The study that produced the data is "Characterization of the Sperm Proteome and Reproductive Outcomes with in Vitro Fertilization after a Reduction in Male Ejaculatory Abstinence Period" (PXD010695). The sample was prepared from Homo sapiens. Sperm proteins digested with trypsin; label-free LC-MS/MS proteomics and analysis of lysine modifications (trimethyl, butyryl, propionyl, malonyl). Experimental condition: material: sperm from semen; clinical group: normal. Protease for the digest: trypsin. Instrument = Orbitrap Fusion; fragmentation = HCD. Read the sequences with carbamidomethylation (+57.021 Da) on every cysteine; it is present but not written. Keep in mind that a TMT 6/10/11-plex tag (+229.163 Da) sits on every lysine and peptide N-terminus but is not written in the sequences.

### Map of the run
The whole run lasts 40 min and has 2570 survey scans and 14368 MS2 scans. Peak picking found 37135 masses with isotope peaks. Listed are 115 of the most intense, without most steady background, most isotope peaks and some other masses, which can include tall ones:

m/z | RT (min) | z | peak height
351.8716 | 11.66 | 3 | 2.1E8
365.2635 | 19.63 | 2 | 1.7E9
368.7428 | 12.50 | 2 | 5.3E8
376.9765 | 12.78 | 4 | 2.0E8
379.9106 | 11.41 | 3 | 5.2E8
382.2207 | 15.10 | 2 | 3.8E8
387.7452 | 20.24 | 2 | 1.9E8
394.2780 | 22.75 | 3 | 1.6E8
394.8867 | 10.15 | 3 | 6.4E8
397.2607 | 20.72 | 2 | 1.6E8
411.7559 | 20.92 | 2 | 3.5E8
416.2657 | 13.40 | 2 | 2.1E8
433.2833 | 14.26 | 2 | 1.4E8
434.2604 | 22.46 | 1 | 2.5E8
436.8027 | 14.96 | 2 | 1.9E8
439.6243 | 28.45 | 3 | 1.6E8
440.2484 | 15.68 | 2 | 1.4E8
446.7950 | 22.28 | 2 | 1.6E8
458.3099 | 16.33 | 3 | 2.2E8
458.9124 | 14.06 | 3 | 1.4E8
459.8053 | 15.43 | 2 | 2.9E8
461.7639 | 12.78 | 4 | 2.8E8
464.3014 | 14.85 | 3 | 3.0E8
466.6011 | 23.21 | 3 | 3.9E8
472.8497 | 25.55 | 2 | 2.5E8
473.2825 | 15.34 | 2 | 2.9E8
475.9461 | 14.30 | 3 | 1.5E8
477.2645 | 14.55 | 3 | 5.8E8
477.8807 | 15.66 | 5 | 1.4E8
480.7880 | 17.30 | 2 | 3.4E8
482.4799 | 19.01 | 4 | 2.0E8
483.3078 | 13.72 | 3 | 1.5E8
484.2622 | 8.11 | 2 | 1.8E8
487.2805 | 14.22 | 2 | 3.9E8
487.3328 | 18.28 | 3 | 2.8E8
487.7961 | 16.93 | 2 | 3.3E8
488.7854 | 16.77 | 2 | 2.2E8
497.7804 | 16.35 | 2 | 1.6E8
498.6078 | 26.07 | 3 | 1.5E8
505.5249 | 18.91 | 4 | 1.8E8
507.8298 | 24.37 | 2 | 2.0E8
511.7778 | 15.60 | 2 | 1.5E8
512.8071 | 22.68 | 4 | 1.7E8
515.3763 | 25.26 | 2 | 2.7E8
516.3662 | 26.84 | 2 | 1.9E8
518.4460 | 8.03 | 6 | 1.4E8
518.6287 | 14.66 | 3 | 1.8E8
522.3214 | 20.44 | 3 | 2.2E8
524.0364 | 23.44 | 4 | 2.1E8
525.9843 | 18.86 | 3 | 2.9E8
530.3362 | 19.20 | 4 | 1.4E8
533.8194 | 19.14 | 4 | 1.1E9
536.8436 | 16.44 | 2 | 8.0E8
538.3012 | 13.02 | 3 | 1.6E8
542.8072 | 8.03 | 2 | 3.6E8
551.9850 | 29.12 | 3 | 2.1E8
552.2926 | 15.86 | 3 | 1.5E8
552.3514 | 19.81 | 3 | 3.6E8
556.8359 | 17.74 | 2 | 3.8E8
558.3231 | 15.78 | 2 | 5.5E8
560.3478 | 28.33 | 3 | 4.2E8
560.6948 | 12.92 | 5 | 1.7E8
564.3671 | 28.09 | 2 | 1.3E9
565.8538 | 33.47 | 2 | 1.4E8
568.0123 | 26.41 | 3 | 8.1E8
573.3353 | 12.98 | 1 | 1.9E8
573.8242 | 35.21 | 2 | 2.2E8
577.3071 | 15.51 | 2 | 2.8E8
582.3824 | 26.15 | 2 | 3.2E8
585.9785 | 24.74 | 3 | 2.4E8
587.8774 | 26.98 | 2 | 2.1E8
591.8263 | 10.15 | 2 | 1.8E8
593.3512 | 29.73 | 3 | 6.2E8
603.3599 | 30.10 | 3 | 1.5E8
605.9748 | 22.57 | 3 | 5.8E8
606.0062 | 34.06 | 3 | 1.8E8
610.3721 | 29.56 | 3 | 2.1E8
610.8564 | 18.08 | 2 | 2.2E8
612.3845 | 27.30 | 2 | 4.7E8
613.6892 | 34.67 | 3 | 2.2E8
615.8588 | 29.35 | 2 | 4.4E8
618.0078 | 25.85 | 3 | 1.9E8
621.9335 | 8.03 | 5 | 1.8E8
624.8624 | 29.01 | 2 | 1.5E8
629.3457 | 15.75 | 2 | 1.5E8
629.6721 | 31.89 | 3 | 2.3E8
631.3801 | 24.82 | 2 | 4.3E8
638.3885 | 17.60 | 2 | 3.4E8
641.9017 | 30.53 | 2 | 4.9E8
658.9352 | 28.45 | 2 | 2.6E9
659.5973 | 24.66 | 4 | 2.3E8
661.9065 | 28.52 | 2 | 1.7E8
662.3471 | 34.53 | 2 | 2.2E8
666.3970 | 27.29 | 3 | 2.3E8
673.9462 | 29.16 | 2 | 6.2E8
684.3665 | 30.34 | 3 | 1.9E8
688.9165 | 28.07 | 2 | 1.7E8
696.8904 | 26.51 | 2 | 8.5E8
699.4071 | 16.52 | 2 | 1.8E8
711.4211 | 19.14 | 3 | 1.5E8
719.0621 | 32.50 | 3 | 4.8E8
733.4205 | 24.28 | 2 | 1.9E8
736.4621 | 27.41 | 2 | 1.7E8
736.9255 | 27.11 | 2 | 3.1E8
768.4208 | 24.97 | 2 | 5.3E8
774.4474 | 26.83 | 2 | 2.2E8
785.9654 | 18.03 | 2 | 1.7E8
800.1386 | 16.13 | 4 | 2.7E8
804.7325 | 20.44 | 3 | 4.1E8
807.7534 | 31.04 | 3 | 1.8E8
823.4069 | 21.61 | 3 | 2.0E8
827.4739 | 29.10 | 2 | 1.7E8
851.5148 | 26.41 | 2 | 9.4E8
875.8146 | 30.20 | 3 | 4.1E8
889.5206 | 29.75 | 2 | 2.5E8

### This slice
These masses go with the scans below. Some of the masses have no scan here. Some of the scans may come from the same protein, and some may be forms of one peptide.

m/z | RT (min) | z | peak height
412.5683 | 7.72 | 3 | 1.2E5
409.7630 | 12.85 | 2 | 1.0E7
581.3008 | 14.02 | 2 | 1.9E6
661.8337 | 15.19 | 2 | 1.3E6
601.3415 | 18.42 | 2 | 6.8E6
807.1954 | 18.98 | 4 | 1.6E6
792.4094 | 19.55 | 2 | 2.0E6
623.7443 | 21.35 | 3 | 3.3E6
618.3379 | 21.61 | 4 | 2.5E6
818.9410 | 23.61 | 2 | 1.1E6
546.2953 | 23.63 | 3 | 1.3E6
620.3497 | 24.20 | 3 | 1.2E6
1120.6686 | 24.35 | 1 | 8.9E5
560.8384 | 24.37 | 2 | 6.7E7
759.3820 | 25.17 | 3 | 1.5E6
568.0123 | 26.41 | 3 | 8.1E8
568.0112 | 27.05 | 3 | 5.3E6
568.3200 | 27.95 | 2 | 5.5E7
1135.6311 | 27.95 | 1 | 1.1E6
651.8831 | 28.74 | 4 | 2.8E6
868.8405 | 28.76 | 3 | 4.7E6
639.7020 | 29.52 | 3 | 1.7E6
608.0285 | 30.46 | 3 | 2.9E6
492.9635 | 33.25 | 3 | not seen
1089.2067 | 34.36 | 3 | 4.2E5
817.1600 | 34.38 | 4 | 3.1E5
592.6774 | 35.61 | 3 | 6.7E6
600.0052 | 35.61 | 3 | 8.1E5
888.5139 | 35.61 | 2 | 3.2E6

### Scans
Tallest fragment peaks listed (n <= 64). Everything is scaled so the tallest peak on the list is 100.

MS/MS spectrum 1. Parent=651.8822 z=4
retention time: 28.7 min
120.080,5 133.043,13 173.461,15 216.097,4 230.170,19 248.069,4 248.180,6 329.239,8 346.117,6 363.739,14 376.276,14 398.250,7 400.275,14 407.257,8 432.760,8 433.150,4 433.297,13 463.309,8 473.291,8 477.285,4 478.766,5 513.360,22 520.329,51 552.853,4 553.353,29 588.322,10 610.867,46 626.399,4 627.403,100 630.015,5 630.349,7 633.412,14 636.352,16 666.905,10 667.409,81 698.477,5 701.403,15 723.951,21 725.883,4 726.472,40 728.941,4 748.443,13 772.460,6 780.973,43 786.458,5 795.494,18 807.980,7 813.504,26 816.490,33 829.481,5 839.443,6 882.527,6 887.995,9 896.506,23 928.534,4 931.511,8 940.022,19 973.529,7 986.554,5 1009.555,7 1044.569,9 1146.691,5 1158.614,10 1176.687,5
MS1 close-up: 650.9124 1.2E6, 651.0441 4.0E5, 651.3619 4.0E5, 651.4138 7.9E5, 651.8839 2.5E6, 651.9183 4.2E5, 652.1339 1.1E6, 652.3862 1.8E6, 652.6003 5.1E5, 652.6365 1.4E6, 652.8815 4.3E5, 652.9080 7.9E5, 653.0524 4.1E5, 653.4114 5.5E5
Potential peptides:
1. VALNVSCANLLDKDIGSK	99%
Assignments:
* 376.276 = y_1
* 463.309 = y_2
* 520.329 = y_3
* 633.412 = y_4
* 748.443 = y_5
* 553.353 = y_6²⁺
* 610.867 = y_7²⁺
* 667.409 = y_8²⁺
* 723.951 = y_9²⁺
* 780.973 = y_10²⁺
* 816.490 = y_11²⁺
* 896.506 = y_12²⁺
* 940.022 = y_13²⁺
* 329.239 = b_1
* 400.275 = b_2
* 513.360 = b_3
* 627.403 = b_4
* 726.472 = b_5
* 813.504 = b_6
* 973.529 = b_7
* 1044.569 = b_8
* 1158.614 = b_9
* 986.554 = b_14²⁺
* 772.460 = y_10-NH3²⁺
* 807.980 = y_11-NH3²⁺
* 887.995 = y_12-NH3²⁺
* 931.511 = y_13-NH3²⁺
* 795.494 = b_6-H2O
* 698.477 = a_5
* 248.069 = internal SC
* 346.117 = internal CAN
* 433.150 = internal SCAN
* 473.291 = internal DK
* 588.322 = internal DKD
* 701.403 = internal LDKD
* 133.043 = imm C(cam)
* 230.170 = whole tag

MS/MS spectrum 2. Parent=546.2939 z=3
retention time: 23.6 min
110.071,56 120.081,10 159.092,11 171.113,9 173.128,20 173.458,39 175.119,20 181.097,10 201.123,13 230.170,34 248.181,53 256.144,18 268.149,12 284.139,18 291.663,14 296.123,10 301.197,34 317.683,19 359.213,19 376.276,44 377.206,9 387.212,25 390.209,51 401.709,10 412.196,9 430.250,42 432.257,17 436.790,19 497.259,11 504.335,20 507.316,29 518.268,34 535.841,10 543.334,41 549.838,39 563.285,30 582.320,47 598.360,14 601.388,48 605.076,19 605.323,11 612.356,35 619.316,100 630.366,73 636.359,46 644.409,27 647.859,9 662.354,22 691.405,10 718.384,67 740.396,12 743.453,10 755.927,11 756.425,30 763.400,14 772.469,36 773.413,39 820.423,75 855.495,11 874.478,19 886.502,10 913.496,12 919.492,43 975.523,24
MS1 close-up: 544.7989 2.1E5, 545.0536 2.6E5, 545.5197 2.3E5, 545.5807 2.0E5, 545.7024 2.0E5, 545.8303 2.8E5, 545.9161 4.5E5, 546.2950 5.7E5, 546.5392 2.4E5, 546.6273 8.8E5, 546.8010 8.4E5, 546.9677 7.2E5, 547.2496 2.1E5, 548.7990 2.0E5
Potential peptides:
1. M(ox)WVTGVVTQGASR	99%
Assignments:
* 175.119 = y_1
* 390.209 = y_4
* 518.268 = y_5
* 619.316 = y_6
* 718.384 = y_7
* 874.478 = y_9
* 975.523 = y_10
* 377.206 = b_1
* 563.285 = b_2
* 662.354 = b_3
* 763.400 = b_4
* 820.423 = b_5
* 919.492 = b_6
* 598.360 = b_3-CH4SO
* 756.425 = b_5-CH4SO
* 855.495 = b_6-CH4SO
* 159.092 = imm W
* 230.170 = whole tag
Probable second peptide in the scan: HSQPWQVLVASR (3+, m/z 546.31): y_4 432.257, b_3 582.320, y_6 644.409, y_7 772.469

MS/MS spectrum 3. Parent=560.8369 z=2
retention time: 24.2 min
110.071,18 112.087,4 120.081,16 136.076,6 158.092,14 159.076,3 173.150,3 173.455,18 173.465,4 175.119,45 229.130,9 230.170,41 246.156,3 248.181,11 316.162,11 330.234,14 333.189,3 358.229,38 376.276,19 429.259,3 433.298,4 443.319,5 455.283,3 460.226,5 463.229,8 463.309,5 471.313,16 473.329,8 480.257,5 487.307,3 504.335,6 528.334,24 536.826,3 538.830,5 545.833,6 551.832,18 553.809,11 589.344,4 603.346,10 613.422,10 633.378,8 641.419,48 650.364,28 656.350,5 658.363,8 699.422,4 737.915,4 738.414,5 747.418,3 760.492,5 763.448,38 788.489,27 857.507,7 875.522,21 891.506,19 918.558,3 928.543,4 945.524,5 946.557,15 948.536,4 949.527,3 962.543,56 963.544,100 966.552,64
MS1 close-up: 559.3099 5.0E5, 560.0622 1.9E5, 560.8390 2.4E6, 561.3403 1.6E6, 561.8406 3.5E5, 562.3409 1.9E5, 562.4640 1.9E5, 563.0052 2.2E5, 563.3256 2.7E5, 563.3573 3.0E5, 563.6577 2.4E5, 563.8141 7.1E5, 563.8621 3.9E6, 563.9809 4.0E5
Potential peptides:
1. QIGIFSAR	99%
Assignments:
* 175.119 = y_1
* 246.156 = y_2
* 333.189 = y_3
* 480.257 = y_4
* 650.364 = y_6
* 763.448 = y_7
* 358.229 = b_1
* 471.313 = b_2
* 528.334 = b_3
* 641.419 = b_4
* 788.489 = b_5
* 875.522 = b_6
* 946.557 = b_7
* 158.092 = y_1-NH3
* 229.130 = y_2-NH3
* 316.162 = y_3-NH3
* 463.229 = y_4-NH3
* 857.507 = b_6-H2O
* 928.543 = b_7-H2O
* 330.234 = a_1
* 443.319 = a_2
* 613.422 = a_4
* 760.492 = a_5
* 918.558 = a_7
* 551.832 = parent-H2O²⁺
* 159.076 = internal SA
* 112.087 = imm R-NH3
* 120.081 = imm F
* 230.170 = whole tag

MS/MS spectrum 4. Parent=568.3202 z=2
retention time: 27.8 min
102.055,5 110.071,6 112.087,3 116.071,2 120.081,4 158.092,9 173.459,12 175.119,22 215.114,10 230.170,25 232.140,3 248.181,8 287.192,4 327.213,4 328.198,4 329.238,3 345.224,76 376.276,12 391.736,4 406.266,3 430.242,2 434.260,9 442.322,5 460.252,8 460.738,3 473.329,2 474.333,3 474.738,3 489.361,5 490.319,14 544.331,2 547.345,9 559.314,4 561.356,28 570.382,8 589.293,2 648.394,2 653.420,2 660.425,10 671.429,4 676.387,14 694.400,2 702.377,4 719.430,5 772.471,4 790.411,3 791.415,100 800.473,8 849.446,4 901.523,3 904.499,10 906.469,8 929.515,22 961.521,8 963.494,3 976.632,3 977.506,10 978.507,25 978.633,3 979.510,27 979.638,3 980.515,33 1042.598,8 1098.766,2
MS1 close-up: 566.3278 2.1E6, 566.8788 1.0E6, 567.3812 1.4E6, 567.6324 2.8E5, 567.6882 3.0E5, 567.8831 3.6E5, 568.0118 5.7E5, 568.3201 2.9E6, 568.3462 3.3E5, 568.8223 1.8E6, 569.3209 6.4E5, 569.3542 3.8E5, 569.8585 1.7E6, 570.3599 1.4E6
Potential peptides:
1. GFLEDLGR	99%
Assignments:
* 175.119 = y_1
* 232.140 = y_2
* 345.224 = y_3
* 460.252 = y_4
* 589.293 = y_5
* 702.377 = y_6
* 849.446 = y_7
* 287.192 = b_1
* 434.260 = b_2
* 547.345 = b_3
* 676.387 = b_4
* 791.415 = b_5
* 904.499 = b_6
* 961.521 = b_7
* 158.092 = y_1-NH3
* 215.114 = y_2-NH3
* 327.213 = y_3-H2O
* 328.198 = y_3-NH3
* 406.266 = a_2
* 648.394 = a_4
* 559.314 = parent-H2O²⁺
* 102.055 = imm E
* 112.087 = imm R-NH3
* 120.081 = imm F
* 230.170 = whole tag

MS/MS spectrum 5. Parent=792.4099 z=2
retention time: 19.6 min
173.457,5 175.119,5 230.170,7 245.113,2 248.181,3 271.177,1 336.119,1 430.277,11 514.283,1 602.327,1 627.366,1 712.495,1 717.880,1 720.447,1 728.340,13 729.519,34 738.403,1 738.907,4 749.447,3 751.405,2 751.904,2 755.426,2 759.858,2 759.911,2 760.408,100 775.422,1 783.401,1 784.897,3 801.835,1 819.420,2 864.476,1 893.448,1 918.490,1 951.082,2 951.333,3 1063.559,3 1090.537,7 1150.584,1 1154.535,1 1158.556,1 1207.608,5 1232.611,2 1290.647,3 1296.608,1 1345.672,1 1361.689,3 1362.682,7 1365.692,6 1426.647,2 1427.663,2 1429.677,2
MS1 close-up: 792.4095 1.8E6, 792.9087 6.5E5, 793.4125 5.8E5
Potential peptides:
1. M(ox)GSGIQYGDAALR	90%
Assignments:
* 175.119 = y_1
* 430.277 = y_4
* 602.327 = y_6
* 893.448 = y_8
* 1063.559 = y_10
* 1150.584 = y_11
* 1207.608 = y_12
* 819.420 = b_6
* 1154.535 = b_9
* 1296.608 = b_11
* 271.177 = y_2-NH3
* 514.283 = b_4-CH4SO
* 627.366 = b_5-CH4SO
* 755.426 = b_6-CH4SO
* 918.490 = b_7-CH4SO
* 1090.537 = b_9-CH4SO
* 1232.611 = b_11-CH4SO
* 760.408 = parent-CH4SO²⁺
* 783.401 = parent-H2O²⁺
* 230.170 = whole tag

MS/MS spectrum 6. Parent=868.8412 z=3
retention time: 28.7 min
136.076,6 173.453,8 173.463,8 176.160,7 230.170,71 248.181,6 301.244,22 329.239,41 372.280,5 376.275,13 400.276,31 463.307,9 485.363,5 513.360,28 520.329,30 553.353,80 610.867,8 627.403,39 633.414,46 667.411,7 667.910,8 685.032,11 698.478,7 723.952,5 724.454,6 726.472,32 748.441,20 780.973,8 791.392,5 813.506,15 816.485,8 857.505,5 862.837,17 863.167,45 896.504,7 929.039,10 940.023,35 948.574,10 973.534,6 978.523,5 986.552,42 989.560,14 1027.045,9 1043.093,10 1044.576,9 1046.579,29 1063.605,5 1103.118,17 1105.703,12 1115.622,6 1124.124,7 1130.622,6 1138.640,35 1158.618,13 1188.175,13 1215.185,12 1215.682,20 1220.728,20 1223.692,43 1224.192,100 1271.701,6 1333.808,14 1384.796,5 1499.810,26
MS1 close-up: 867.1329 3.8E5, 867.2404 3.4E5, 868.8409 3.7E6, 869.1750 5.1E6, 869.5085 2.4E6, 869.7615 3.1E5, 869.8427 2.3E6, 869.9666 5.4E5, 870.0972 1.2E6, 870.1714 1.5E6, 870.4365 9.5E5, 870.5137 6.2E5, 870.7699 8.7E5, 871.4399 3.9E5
Same neutral mass as scan 1, in a different charge state and at about the same time. The peaks in common include that scan's y_6²⁺, y_7²⁺, y_8²⁺, y_9²⁺, y_10²⁺, y_11²⁺, y_12²⁺ and y_13²⁺.
Potential peptides:
1. VALNVSCANLLDKDIGSK	99%
Assignments:
* 376.275 = y_1
* 463.307 = y_2
* 520.329 = y_3
* 633.414 = y_4
* 748.441 = y_5
* 1105.703 = y_6
* 553.353 = y_6²⁺
* 1220.728 = y_7
* 610.867 = y_7²⁺
* 1333.808 = y_8
* 667.411 = y_8²⁺
* 723.952 = y_9²⁺
* 780.973 = y_10²⁺
* 816.485 = y_11²⁺
* 896.504 = y_12²⁺
* 940.023 = y_13²⁺
* 989.560 = y_14²⁺
* 1046.579 = y_15²⁺
* 1103.118 = y_16²⁺
* 1138.640 = y_17²⁺
* 329.239 = b_1
* 400.276 = b_2
* 513.360 = b_3
* 627.403 = b_4
* 726.472 = b_5
* 813.506 = b_6
* 973.534 = b_7
* 1044.576 = b_8
* 1158.618 = b_9
* 1271.701 = b_10
* 1499.810 = b_12
* 929.039 = b_13²⁺
* 986.552 = b_14²⁺
* 1043.093 = b_15²⁺
* 301.244 = a_1
* 372.280 = a_2
* 485.363 = a_3
* 698.478 = a_5
* 1130.622 = a_9
* 862.837 = parent-H2O³⁺
* 863.167 = parent-NH3³⁺
* 230.170 = whole tag
* 667.910 = y_8²⁺ iso1
* 724.454 = y_9²⁺ iso1

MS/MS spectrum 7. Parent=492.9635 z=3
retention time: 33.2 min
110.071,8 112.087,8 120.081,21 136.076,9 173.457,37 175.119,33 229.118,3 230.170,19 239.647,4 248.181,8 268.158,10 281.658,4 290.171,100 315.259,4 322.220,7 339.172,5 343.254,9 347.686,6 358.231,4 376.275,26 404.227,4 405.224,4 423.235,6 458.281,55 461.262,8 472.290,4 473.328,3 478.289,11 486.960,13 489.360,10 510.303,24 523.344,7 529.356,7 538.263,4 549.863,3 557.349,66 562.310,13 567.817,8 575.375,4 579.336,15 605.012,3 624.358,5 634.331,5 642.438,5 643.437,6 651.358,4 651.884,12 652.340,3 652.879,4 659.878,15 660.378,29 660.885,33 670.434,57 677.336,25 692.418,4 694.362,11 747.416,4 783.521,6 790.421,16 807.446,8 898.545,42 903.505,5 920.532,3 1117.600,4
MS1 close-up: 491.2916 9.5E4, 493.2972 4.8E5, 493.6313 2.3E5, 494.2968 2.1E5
Potential peptides:
1. IDVLLDTFRR	99%
Assignments:
* 175.119 = y_1
* 478.289 = y_3
* 239.647 = y_3²⁺
* 579.336 = y_4
* 290.171 = y_4²⁺
* 694.362 = y_5
* 347.686 = y_5²⁺
* 807.446 = y_6
* 404.227 = y_6²⁺
* 920.532 = y_7
* 510.303 = y_8²⁺
* 567.817 = y_9²⁺
* 343.254 = b_1
* 458.281 = b_2
* 557.349 = b_3
* 670.434 = b_4
* 783.521 = b_5
* 898.545 = b_6
* 651.884 = b_9²⁺
* 461.262 = y_3-NH3
* 562.310 = y_4-NH3
* 281.658 = y_4-NH3²⁺
* 677.336 = y_5-NH3
* 339.172 = y_5-NH3²⁺
* 790.421 = y_6-NH3
* 903.505 = y_7-NH3
* 1117.600 = y_9-NH3
* 315.259 = a_1
* 529.356 = a_3
* 642.438 = a_4
* 486.960 = parent-H2O³⁺
* 229.118 = internal LD
* 405.224 = internal TFR
* 112.087 = imm R-NH3
* 120.081 = imm F
* 230.170 = whole tag

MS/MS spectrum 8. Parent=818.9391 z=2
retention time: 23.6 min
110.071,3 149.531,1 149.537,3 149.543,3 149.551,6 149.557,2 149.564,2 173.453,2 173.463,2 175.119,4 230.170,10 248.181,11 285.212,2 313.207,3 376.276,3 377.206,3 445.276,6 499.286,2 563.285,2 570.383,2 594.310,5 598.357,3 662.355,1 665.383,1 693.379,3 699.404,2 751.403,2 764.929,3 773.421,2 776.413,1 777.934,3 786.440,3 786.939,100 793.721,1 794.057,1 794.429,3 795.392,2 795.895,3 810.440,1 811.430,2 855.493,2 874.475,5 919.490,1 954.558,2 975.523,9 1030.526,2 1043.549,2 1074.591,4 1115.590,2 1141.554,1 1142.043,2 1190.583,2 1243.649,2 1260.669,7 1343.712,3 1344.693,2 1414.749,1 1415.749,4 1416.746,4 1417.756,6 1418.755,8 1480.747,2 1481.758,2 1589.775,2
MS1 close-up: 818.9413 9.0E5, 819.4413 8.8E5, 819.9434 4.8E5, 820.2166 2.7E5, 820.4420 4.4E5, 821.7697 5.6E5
The same neutral mass as scan 2, in a different charge state and at about the same time. Recurring here: scan 2's b_1, b_2, b_3, b_6, y_1, y_9 and y_10.
Potential peptides:
1. M(ox)WVTGVVTQGASR	90%
Assignments:
* 175.119 = y_1
* 874.475 = y_9
* 975.523 = y_10
* 1074.591 = y_11
* 1260.669 = y_12
* 377.206 = b_1
* 563.285 = b_2
* 662.355 = b_3
* 919.490 = b_6
* 1243.649 = y_12-NH3
* 499.286 = b_2-CH4SO
* 598.357 = b_3-CH4SO
* 699.404 = b_4-CH4SO
* 855.493 = b_6-CH4SO
* 954.558 = b_7-CH4SO
* 786.939 = parent-CH4SO²⁺
* 230.170 = whole tag

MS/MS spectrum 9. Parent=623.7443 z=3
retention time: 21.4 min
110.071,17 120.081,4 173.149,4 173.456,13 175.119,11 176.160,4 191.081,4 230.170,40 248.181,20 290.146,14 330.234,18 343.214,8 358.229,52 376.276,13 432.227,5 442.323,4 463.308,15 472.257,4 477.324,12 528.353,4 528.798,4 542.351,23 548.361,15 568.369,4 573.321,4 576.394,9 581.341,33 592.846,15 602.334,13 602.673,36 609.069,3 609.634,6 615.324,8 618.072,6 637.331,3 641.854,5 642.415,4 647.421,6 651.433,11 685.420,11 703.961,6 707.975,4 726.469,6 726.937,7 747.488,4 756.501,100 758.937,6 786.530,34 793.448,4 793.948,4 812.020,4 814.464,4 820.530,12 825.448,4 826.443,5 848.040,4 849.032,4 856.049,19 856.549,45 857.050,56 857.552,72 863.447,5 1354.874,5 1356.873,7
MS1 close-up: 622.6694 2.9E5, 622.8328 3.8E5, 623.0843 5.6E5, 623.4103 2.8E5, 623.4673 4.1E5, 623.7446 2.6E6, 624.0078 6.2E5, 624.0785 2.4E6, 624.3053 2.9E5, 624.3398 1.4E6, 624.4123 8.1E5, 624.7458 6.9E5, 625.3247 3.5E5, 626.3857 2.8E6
Potential peptides:
1. QPIGTKPLISK	99%
Assignments:
* 376.276 = y_1
* 463.308 = y_2
* 576.394 = y_3
* 786.530 = y_5
* 651.433 = y_8²⁺
* 707.975 = y_9²⁺
* 756.501 = y_10²⁺
* 358.229 = b_1
* 568.369 = b_3
* 542.351 = b_6²⁺
* 647.421 = b_8²⁺
* 703.961 = b_9²⁺
* 330.234 = a_1
* 618.072 = parent-NH3³⁺
* 726.469 = internal PIGTK
* 230.170 = whole tag

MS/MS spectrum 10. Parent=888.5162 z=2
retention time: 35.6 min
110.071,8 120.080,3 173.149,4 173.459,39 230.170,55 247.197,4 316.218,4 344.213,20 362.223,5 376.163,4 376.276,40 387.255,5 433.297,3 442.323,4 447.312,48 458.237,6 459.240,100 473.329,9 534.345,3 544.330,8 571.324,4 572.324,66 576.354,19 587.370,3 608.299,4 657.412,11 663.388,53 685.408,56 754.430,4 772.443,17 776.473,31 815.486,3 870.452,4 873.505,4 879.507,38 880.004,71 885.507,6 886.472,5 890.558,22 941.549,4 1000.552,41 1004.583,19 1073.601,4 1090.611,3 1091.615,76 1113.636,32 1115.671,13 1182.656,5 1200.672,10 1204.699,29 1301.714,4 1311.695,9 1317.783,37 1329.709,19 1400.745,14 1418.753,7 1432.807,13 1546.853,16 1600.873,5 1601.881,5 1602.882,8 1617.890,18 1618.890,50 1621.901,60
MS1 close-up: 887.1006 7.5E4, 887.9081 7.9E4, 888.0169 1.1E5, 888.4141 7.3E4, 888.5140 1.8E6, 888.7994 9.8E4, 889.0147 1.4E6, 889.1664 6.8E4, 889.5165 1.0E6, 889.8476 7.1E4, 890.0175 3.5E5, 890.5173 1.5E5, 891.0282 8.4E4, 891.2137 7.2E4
Potential peptides:
1. NDLISDLLSEAK	99%
Assignments:
* 376.276 = y_1
* 447.312 = y_2
* 576.354 = y_3
* 663.388 = y_4
* 776.473 = y_5
* 1004.583 = y_7
* 1091.615 = y_8
* 1204.699 = y_9
* 1317.783 = y_10
* 1432.807 = y_11
* 344.213 = b_1
* 459.240 = b_2
* 572.324 = b_3
* 685.408 = b_4
* 772.443 = b_5
* 1000.552 = b_7
* 1113.636 = b_8
* 1200.672 = b_9
* 1329.709 = b_10
* 1400.745 = b_11
* 1073.601 = y_8-H2O
* 754.430 = b_5-H2O
* 1182.656 = b_9-H2O
* 1311.695 = b_10-H2O
* 316.218 = a_1
* 544.330 = a_3
* 657.412 = a_4
* 1301.714 = a_10
* 879.507 = parent-H2O²⁺
* 880.004 = parent-NH3²⁺
* 230.170 = whole tag

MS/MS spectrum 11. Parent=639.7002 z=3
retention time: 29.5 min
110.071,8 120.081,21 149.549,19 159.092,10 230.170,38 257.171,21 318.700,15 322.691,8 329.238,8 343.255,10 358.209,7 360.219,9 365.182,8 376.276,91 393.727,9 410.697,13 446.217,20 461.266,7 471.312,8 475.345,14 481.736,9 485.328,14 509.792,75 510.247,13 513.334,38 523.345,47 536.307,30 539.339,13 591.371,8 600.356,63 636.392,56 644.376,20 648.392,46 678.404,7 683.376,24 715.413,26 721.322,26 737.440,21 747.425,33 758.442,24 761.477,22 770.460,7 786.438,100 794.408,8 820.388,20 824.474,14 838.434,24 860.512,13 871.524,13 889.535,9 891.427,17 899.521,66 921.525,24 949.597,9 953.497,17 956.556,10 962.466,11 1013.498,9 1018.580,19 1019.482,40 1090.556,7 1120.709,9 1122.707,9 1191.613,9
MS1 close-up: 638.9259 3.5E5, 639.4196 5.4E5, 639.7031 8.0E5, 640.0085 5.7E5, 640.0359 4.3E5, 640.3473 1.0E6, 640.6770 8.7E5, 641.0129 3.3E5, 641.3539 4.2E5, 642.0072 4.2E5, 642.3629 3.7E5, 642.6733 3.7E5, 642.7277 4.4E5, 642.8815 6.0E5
Potential peptides:
1. IQEWIPPSTPYK	99%
Assignments:
* 376.276 = y_1
* 539.339 = y_2
* 636.392 = y_3
* 318.700 = y_3²⁺
* 737.440 = y_4
* 824.474 = y_5
* 921.525 = y_6
* 461.266 = y_6²⁺
* 1018.580 = y_7
* 509.792 = y_7²⁺
* 343.255 = b_1
* 471.312 = b_2
* 600.356 = b_3
* 786.438 = b_4
* 899.521 = b_5
* 360.219 = y_4-H2O²⁺
* 758.442 = a_4
* 871.524 = a_5
* 159.092 = imm W
* 230.170 = whole tag

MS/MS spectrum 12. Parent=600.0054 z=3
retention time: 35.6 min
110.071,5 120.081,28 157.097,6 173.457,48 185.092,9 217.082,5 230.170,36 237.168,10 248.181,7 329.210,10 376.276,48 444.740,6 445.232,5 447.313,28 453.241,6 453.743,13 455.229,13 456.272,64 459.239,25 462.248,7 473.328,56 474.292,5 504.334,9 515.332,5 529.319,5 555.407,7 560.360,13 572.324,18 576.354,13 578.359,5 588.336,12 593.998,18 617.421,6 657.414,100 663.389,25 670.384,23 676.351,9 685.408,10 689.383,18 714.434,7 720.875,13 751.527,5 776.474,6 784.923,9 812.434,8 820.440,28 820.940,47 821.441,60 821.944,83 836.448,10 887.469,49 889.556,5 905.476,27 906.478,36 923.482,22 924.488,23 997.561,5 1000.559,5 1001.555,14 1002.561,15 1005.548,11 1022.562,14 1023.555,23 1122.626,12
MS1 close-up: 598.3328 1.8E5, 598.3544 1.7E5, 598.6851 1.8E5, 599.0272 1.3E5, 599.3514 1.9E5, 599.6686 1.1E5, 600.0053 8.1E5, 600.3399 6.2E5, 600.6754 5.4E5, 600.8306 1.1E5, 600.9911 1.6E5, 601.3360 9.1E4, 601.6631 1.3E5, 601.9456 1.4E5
Against scan 10, this peptide measures about 21.98 Da heavier. Recurring here: that scan's b_2, b_3, b_4, y_1, y_2, y_3, y_4 and y_5.
Potential peptides:
1. NDLISDLLSEAK plus a sodium ion in place of a proton (+21.982 Da), site not determined	90%
Assignments:
* 376.276 = y_1
* 447.313 = y_2
* 576.354 = y_3
* 663.389 = y_4
* 776.474 = y_5
* 889.556 = y_6
* 670.384 = y_10²⁺
* 459.239 = b_2
* 572.324 = b_3
* 685.408 = b_4
* 657.414 = a_4
* 593.998 = parent-H2O³⁺
* 230.170 = whole tag

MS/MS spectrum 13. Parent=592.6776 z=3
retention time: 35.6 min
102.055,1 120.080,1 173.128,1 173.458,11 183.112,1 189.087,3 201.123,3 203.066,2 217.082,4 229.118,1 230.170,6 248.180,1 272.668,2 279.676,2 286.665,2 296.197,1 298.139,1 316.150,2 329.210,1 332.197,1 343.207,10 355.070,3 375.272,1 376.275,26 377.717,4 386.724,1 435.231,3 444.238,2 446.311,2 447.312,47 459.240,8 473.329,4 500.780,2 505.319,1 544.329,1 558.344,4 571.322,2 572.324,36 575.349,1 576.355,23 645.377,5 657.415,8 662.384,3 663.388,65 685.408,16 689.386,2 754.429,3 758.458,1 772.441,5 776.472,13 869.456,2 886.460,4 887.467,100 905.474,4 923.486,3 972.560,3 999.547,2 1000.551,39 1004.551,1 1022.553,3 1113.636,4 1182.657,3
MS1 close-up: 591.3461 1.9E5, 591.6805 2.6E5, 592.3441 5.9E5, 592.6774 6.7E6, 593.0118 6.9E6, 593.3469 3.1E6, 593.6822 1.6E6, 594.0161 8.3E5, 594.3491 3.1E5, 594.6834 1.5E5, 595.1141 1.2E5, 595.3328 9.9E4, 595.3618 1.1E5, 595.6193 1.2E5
The same neutral mass as scan 10, in a different charge state and at about the same time. The peaks in common include scan 10's b_5, b_7, b_8, y_1, y_2, y_3, y_4 and y_5.
Potential peptides:
1. NDLISDLLSEAK	99%
Assignments:
* 376.275 = y_1
* 447.312 = y_2
* 576.355 = y_3
* 663.388 = y_4
* 332.197 = y_4²⁺
* 776.472 = y_5
* 459.240 = b_2
* 572.324 = b_3
* 685.408 = b_4
* 772.441 = b_5
* 887.467 = b_6
* 1000.551 = b_7
* 1113.636 = b_8
* 558.344 = y_3-H2O
* 279.676 = y_3-H2O²⁺
* 645.377 = y_4-H2O
* 758.458 = y_5-H2O
* 754.429 = b_5-H2O
* 869.456 = b_6-H2O
* 1182.657 = b_9-H2O
* 544.329 = a_3
* 972.560 = a_7
* 173.128 = internal IS-CO
* 183.112 = internal IS-H2O
* 189.087 = internal SE-CO
* 201.123 = internal IS
* 203.066 = internal SD
* 217.082 = internal SE
* 229.118 = internal DL
* 298.139 = internal ISD-H2O
* 316.150 = internal ISD
* 102.055 = imm E
* 230.170 = whole tag
Probable second peptide in the scan: IMNTFSVVPSPK (3+, m/z 593.35): y_2 473.329, y_4 657.415, b_4 689.386, b_6 923.486, b_7 1022.553

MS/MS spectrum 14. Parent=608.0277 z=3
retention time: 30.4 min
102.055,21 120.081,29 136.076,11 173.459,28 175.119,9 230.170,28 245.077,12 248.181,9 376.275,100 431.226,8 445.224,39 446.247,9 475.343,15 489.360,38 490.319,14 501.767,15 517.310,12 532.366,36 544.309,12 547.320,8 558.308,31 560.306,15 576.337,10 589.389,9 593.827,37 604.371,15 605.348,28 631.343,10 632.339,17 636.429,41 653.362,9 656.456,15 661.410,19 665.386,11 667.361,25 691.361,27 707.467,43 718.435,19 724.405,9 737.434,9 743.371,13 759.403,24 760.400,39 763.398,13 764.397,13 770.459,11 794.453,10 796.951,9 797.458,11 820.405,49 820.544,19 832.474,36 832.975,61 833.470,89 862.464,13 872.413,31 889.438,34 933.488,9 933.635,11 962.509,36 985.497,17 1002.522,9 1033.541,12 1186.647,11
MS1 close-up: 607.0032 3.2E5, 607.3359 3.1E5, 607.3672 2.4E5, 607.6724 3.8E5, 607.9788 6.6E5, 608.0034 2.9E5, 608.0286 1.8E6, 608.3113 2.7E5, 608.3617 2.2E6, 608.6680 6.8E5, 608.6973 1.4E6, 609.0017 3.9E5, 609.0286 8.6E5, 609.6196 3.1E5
Potential peptides:
1. MNREEILAFIK	98%
Assignments:
* 376.275 = y_1
* 489.360 = y_2
* 636.429 = y_3
* 707.467 = y_4
* 820.544 = y_5
* 933.635 = y_6
* 760.400 = b_4
* 889.438 = b_5
* 445.224 = b_5²⁺
* 1002.522 = b_6
* 501.767 = b_6²⁺
* 558.308 = b_7²⁺
* 1186.647 = b_8
* 593.827 = b_8²⁺
* 667.361 = b_9²⁺
* 743.371 = b_4-NH3
* 872.413 = b_5-NH3
* 985.497 = b_6-NH3
* 102.055 = imm E
* 120.081 = imm F
* 230.170 = whole tag

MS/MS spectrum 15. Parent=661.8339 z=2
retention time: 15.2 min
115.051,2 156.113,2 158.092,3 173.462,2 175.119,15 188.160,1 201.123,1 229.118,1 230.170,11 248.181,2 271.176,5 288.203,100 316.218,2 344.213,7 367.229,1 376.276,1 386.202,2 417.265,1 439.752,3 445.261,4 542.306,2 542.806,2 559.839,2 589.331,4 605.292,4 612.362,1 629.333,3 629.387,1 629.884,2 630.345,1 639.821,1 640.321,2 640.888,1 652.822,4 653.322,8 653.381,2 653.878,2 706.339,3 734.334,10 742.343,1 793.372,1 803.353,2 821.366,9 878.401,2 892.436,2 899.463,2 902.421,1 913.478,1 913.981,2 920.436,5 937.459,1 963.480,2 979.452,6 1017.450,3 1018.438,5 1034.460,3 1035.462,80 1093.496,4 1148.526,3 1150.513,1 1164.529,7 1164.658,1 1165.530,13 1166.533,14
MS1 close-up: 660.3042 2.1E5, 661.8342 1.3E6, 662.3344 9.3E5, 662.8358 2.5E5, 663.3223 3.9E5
Potential peptides:
1. NTCESVDLR	99%
Assignments:
* 175.119 = y_1
* 288.203 = y_2
* 589.331 = y_5
* 878.401 = y_7
* 979.452 = y_8
* 344.213 = b_1
* 445.261 = b_2
* 605.292 = b_3
* 734.334 = b_4
* 821.366 = b_5
* 920.436 = b_6
* 1035.462 = b_7
* 158.092 = y_1-NH3
* 271.176 = y_2-NH3
* 386.202 = y_3-NH3
* 803.353 = b_5-H2O
* 902.421 = b_6-H2O
* 1017.450 = b_7-H2O
* 1018.438 = b_7-NH3
* 316.218 = a_1
* 417.265 = a_2
* 706.339 = a_4
* 793.372 = a_5
* 892.436 = a_6
* 652.822 = parent-H2O²⁺
* 653.322 = parent-NH3²⁺
* 201.123 = internal DL-CO
* 229.118 = internal DL
* 230.170 = whole tag

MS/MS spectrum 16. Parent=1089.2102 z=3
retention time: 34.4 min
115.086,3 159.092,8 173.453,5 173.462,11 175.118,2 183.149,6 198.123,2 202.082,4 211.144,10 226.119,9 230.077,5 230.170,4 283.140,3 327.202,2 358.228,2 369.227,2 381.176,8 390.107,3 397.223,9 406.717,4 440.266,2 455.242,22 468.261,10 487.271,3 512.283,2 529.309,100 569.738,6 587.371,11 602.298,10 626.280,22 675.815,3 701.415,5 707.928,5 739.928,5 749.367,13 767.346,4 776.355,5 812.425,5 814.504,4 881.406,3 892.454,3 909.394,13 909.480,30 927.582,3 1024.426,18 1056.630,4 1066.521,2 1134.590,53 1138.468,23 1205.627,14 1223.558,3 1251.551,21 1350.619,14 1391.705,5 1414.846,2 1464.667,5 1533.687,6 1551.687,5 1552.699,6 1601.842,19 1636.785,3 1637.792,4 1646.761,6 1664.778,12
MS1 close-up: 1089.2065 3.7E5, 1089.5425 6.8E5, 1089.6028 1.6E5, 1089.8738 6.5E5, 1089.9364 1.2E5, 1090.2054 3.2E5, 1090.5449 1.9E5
Potential peptides:
1. QEDFCN(deam)NLVNSLPLWAPQPPADPGSLR	95%
Assignments:
* 175.118 = y_1
* 529.309 = y_5
* 812.425 = y_8
* 406.717 = y_8²⁺
* 909.480 = y_9
* 455.242 = y_9²⁺
* 1134.590 = y_11
* 1205.627 = y_12
* 1391.705 = y_13
* 1601.842 = y_15
* 358.228 = b_1
* 487.271 = b_2
* 602.298 = b_3
* 749.367 = b_4
* 909.394 = b_5
* 1024.426 = b_6
* 1138.468 = b_7
* 1251.551 = b_8
* 1350.619 = b_9
* 1464.667 = b_10
* 1551.687 = b_11
* 1664.778 = b_12
* 512.283 = y_5-NH3
* 892.454 = y_9-NH3
* 1533.687 = b_11-H2O
* 1646.761 = b_12-H2O
* 881.406 = a_5
* 1223.558 = a_8
* 1636.785 = a_12
* 183.149 = internal LP-CO
* 198.123 = internal PQ-CO
* 202.082 = internal NS
* 211.144 = internal LP
* 226.119 = internal PQ
* 230.077 = internal N(deam)N
* 327.202 = internal NLV
* 381.176 = internal PPAD
* 390.107 = internal CN(deam)N
* 397.223 = internal PLW
* 468.261 = internal PLWA
* 159.092 = imm W
* 230.170 = whole tag
* 1552.699 = b_11 iso1
* 1637.792 = a_12 iso1

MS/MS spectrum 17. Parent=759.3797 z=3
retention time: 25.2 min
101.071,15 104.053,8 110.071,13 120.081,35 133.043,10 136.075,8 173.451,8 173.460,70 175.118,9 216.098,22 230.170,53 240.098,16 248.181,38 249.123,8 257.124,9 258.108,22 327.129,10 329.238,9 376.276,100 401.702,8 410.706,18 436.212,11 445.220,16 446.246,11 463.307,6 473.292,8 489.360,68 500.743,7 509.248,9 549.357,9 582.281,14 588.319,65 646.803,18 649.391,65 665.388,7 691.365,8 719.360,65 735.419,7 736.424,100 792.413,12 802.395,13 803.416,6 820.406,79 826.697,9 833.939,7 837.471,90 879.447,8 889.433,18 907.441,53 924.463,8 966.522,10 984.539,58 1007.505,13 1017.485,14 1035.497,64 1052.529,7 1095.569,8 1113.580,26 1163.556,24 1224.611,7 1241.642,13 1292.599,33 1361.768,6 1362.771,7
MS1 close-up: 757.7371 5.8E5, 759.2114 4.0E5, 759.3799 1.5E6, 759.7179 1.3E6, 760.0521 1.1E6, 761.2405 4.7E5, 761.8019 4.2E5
Potential peptides:
1. VGSDMTSQQEFTSCLK	99%
Assignments:
* 376.276 = y_1
* 489.360 = y_2
* 649.391 = y_3
* 736.424 = y_4
* 837.471 = y_5
* 984.539 = y_6
* 1113.580 = y_7
* 1241.642 = y_8
* 329.238 = b_1
* 473.292 = b_3
* 588.319 = b_4
* 719.360 = b_5
* 820.406 = b_6
* 907.441 = b_7
* 1035.497 = b_8
* 1163.556 = b_9
* 1292.599 = b_10
* 966.522 = y_6-H2O
* 1095.569 = y_7-H2O
* 1224.611 = y_8-NH3
* 802.395 = b_6-H2O
* 889.433 = b_7-H2O
* 1017.485 = b_8-H2O
* 691.365 = a_5
* 792.413 = a_6
* 879.447 = a_7
* 1007.505 = a_8
* 216.098 = internal SQ
* 240.098 = internal QE-H2O
* 249.123 = internal FT
* 257.124 = internal QQ
* 258.108 = internal QE
* 101.071 = imm Q
* 104.053 = imm M
* 120.081 = imm F
* 133.043 = imm C(cam)
* 230.170 = whole tag

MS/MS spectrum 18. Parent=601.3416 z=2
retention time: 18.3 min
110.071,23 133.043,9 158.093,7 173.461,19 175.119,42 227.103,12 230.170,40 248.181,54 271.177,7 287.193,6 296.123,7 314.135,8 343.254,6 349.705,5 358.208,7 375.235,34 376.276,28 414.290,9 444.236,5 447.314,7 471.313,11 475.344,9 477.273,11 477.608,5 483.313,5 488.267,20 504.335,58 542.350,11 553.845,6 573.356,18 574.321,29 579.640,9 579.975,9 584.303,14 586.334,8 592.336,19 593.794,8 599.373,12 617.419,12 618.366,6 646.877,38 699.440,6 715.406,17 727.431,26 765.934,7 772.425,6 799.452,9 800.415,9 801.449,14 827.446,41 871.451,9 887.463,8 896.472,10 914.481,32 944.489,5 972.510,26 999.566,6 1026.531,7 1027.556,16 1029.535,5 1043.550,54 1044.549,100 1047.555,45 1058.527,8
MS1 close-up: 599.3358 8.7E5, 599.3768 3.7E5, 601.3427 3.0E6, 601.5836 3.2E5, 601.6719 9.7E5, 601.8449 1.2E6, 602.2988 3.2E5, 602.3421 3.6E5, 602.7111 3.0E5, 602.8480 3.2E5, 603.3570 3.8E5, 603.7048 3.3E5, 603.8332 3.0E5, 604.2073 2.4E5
Potential peptides:
1. GGGSLPESLR	99%
Assignments:
* 175.119 = y_1
* 375.235 = y_3
* 801.449 = y_7
* 287.193 = b_1
* 488.267 = b_4
* 827.446 = b_7
* 914.481 = b_8
* 1027.556 = b_9
* 158.093 = y_1-NH3
* 271.177 = y_2-NH3
* 358.208 = y_3-NH3
* 584.303 = y_5-NH3
* 896.472 = b_8-H2O
* 799.452 = a_7
* 999.566 = a_9
* 592.336 = parent-H2O²⁺
* 296.123 = internal PES-H2O
* 314.135 = internal PES
* 230.170 = whole tag

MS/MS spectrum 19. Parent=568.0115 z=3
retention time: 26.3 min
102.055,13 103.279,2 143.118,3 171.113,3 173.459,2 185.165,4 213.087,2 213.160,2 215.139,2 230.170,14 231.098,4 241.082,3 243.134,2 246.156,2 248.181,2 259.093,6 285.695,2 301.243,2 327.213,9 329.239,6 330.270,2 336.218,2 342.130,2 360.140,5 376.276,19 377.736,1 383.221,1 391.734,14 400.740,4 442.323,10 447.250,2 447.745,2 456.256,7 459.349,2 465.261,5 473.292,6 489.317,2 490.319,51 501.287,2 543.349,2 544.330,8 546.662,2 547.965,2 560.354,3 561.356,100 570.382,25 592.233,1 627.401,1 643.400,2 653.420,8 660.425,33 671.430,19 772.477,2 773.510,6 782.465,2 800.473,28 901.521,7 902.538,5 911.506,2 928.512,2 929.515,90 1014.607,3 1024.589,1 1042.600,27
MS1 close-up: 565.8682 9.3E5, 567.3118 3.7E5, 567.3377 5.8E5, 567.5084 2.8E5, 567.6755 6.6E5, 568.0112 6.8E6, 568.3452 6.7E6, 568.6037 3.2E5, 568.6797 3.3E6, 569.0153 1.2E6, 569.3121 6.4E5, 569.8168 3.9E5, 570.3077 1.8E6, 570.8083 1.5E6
Potential peptides:
1. QSLIEELQRK	70%
2. other	30%
Assignments:
* 376.276 = y_1
* 671.430 = b_4
* 800.473 = b_5
* 929.515 = b_6
* 1042.600 = b_7
* 653.420 = b_4-H2O
* 782.465 = b_5-H2O
* 911.506 = b_6-H2O
* 1024.589 = b_7-H2O
* 772.477 = a_5
* 901.521 = a_6
* 1014.607 = a_7
* 102.055 = imm E
* 230.170 = whole tag

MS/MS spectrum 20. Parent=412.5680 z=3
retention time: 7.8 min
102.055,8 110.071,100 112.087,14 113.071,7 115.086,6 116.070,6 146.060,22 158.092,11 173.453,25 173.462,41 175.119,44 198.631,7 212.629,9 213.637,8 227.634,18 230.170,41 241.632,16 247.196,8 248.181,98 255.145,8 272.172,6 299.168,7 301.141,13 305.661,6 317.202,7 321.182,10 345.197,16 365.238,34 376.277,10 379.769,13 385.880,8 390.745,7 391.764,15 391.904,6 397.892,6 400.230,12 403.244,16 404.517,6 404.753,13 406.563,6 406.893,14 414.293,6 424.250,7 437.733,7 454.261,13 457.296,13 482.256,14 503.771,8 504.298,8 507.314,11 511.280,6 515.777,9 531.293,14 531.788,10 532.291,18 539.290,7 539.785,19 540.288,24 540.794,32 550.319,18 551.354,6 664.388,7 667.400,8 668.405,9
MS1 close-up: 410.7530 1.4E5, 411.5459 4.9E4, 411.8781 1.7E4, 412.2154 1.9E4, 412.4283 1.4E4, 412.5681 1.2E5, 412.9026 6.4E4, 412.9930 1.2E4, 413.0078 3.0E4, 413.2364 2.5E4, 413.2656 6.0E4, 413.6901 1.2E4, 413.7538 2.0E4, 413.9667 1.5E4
Potential peptides: no peptide assigned

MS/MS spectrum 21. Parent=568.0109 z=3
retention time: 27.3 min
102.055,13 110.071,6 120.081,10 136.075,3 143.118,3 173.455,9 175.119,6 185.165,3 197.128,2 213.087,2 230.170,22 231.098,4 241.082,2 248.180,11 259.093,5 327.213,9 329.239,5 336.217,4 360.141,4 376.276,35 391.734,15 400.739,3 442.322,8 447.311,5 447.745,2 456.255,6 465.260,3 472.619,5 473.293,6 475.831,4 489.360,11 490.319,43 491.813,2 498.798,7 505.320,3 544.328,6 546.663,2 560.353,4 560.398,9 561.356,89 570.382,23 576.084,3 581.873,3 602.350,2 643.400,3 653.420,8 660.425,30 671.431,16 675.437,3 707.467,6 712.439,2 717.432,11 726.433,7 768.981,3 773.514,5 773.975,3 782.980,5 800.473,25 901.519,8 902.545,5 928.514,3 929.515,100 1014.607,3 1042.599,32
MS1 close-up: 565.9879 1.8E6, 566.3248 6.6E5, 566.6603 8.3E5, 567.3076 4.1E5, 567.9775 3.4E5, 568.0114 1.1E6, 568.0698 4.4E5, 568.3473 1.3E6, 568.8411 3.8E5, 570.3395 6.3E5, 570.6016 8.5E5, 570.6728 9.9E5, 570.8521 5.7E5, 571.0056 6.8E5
Potential peptides:
1. QSLIEELQRK	50%
2. other	50%
Assignments:
* 376.276 = y_1
* 773.514 = y_4
* 671.431 = b_4
* 800.473 = b_5
* 929.515 = b_6
* 1042.599 = b_7
* 653.420 = b_4-H2O
* 901.519 = a_6
* 1014.607 = a_7
* 102.055 = imm E
* 230.170 = whole tag

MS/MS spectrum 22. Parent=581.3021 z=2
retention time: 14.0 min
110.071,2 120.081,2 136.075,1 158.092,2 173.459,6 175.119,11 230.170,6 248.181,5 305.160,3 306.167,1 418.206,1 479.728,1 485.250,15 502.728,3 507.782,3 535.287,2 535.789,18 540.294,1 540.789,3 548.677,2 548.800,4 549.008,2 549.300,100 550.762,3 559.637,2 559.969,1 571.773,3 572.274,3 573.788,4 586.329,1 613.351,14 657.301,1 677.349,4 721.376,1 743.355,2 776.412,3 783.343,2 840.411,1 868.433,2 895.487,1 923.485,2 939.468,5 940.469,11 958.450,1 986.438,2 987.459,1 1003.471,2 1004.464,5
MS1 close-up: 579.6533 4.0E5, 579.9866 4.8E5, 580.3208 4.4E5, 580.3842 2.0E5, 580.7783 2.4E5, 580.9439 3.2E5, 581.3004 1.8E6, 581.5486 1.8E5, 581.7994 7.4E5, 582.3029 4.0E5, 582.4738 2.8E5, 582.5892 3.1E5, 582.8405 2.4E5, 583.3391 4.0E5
Potential peptides: unknown

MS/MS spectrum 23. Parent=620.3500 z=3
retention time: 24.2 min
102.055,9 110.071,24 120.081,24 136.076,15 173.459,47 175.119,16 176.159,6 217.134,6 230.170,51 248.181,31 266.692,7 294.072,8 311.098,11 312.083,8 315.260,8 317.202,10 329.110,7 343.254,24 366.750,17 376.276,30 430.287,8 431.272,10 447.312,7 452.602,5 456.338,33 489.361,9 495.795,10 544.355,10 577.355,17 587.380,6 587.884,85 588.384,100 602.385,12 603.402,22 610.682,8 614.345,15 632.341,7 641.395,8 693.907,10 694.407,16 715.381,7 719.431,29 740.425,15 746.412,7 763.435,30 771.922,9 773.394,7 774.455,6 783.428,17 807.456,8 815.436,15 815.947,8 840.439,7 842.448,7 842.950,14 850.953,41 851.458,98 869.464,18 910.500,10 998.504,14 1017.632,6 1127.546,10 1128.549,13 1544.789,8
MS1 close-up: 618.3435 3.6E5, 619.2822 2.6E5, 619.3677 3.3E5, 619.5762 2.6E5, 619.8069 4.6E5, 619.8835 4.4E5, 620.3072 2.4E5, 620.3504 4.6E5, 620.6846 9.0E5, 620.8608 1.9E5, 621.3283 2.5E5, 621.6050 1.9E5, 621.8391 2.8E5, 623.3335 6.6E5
Potential peptides:
1. SIFYEEELSKR	99%
Assignments:
* 175.119 = y_1
* 266.692 = y_2²⁺
* 366.750 = y_4²⁺
* 431.272 = y_5²⁺
* 495.795 = y_6²⁺
* 715.381 = y_9²⁺
* 771.922 = y_10²⁺
* 317.202 = b_1
* 430.287 = b_2
* 577.355 = b_3
* 740.425 = b_4
* 869.464 = b_5
* 998.504 = b_6
* 1127.546 = b_7
* 602.385 = y_3-NH3
* 851.458 = b_5-H2O
* 614.345 = parent-H2O³⁺
* 102.055 = imm E
* 120.081 = imm F
* 136.076 = imm Y
* 230.170 = whole tag
* 1128.549 = b_7 iso1

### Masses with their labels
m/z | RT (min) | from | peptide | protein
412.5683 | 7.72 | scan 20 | unknown | -
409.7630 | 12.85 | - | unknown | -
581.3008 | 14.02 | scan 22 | unknown | -
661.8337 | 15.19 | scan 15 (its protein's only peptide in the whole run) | NTCESVDLR | CCDC168 (rests on one peptide)
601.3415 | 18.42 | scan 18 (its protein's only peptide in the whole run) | GGGSLPESLR | GALE (rests on one peptide)
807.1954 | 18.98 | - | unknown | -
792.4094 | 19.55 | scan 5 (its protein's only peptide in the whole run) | M(ox)GSGIQYGDAALR | RAB4A (rests on one peptide)
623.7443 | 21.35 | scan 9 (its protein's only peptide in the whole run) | QPIGTKPLISK | FHL5 (rests on one peptide)
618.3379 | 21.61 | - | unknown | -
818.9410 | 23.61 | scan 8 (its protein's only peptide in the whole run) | M(ox)WVTGVVTQGASR | MFGE8 (rests on one peptide)
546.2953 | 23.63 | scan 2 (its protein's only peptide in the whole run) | M(ox)WVTGVVTQGASR | MFGE8 (rests on one peptide)
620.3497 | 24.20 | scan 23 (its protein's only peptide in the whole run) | SIFYEEELSKR | CDC42BPA (rests on one peptide)
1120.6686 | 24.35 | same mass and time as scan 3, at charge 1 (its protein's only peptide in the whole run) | QIGIFSAR | CD177 (rests on one peptide)
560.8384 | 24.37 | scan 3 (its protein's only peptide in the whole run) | QIGIFSAR | CD177 (rests on one peptide)
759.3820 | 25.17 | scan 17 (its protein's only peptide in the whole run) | VGSDMTSQQEFTSCLK | PEX19 (rests on one peptide)
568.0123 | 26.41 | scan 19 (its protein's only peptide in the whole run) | QSLIEELQRK (uncertain) | CEP290, if the peptide is right (rests on one peptide)
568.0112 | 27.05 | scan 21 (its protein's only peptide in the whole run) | QSLIEELQRK (uncertain) | CEP290, if the peptide is right (rests on one peptide)
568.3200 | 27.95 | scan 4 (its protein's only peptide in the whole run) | GFLEDLGR | NT5C1B (rests on one peptide)
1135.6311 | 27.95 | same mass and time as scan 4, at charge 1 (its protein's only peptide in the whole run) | GFLEDLGR | NT5C1B (rests on one peptide)
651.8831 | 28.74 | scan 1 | VALNVSCANLLDKDIGSK | CPNE3
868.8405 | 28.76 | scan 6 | VALNVSCANLLDKDIGSK | CPNE3
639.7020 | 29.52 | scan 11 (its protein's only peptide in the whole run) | IQEWIPPSTPYK | NDUFA12 (rests on one peptide)
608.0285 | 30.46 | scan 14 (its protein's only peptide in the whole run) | MNREEILAFIK | RABGGTB (rests on one peptide)
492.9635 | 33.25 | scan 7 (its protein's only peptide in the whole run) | IDVLLDTFRR | ASCC1 (rests on one peptide)
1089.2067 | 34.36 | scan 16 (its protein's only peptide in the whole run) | QEDFCN(deam)NLVNSLPLWAPQPPADPGSLR | CD177 (rests on one peptide)
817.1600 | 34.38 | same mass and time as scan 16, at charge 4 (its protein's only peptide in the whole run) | QEDFCN(deam)NLVNSLPLWAPQPPADPGSLR | CD177 (rests on one peptide)
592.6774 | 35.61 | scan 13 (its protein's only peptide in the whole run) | NDLISDLLSEAK | ATP6V1E2 (rests on one peptide)
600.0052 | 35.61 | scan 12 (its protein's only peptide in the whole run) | NDLISDLLSEAK with a sodium ion in place of a proton (+21.982 Da); the site is not settled | ATP6V1E2 (rests on one peptide)
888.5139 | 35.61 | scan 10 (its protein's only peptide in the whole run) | NDLISDLLSEAK | ATP6V1E2 (rests on one peptide)

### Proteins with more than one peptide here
- Scans 3 and 16: 2 peptides of CD177 antigen (CD177, Q8N6Q3). These scans cover residues 106-132 and 386-393 of its 437 residues.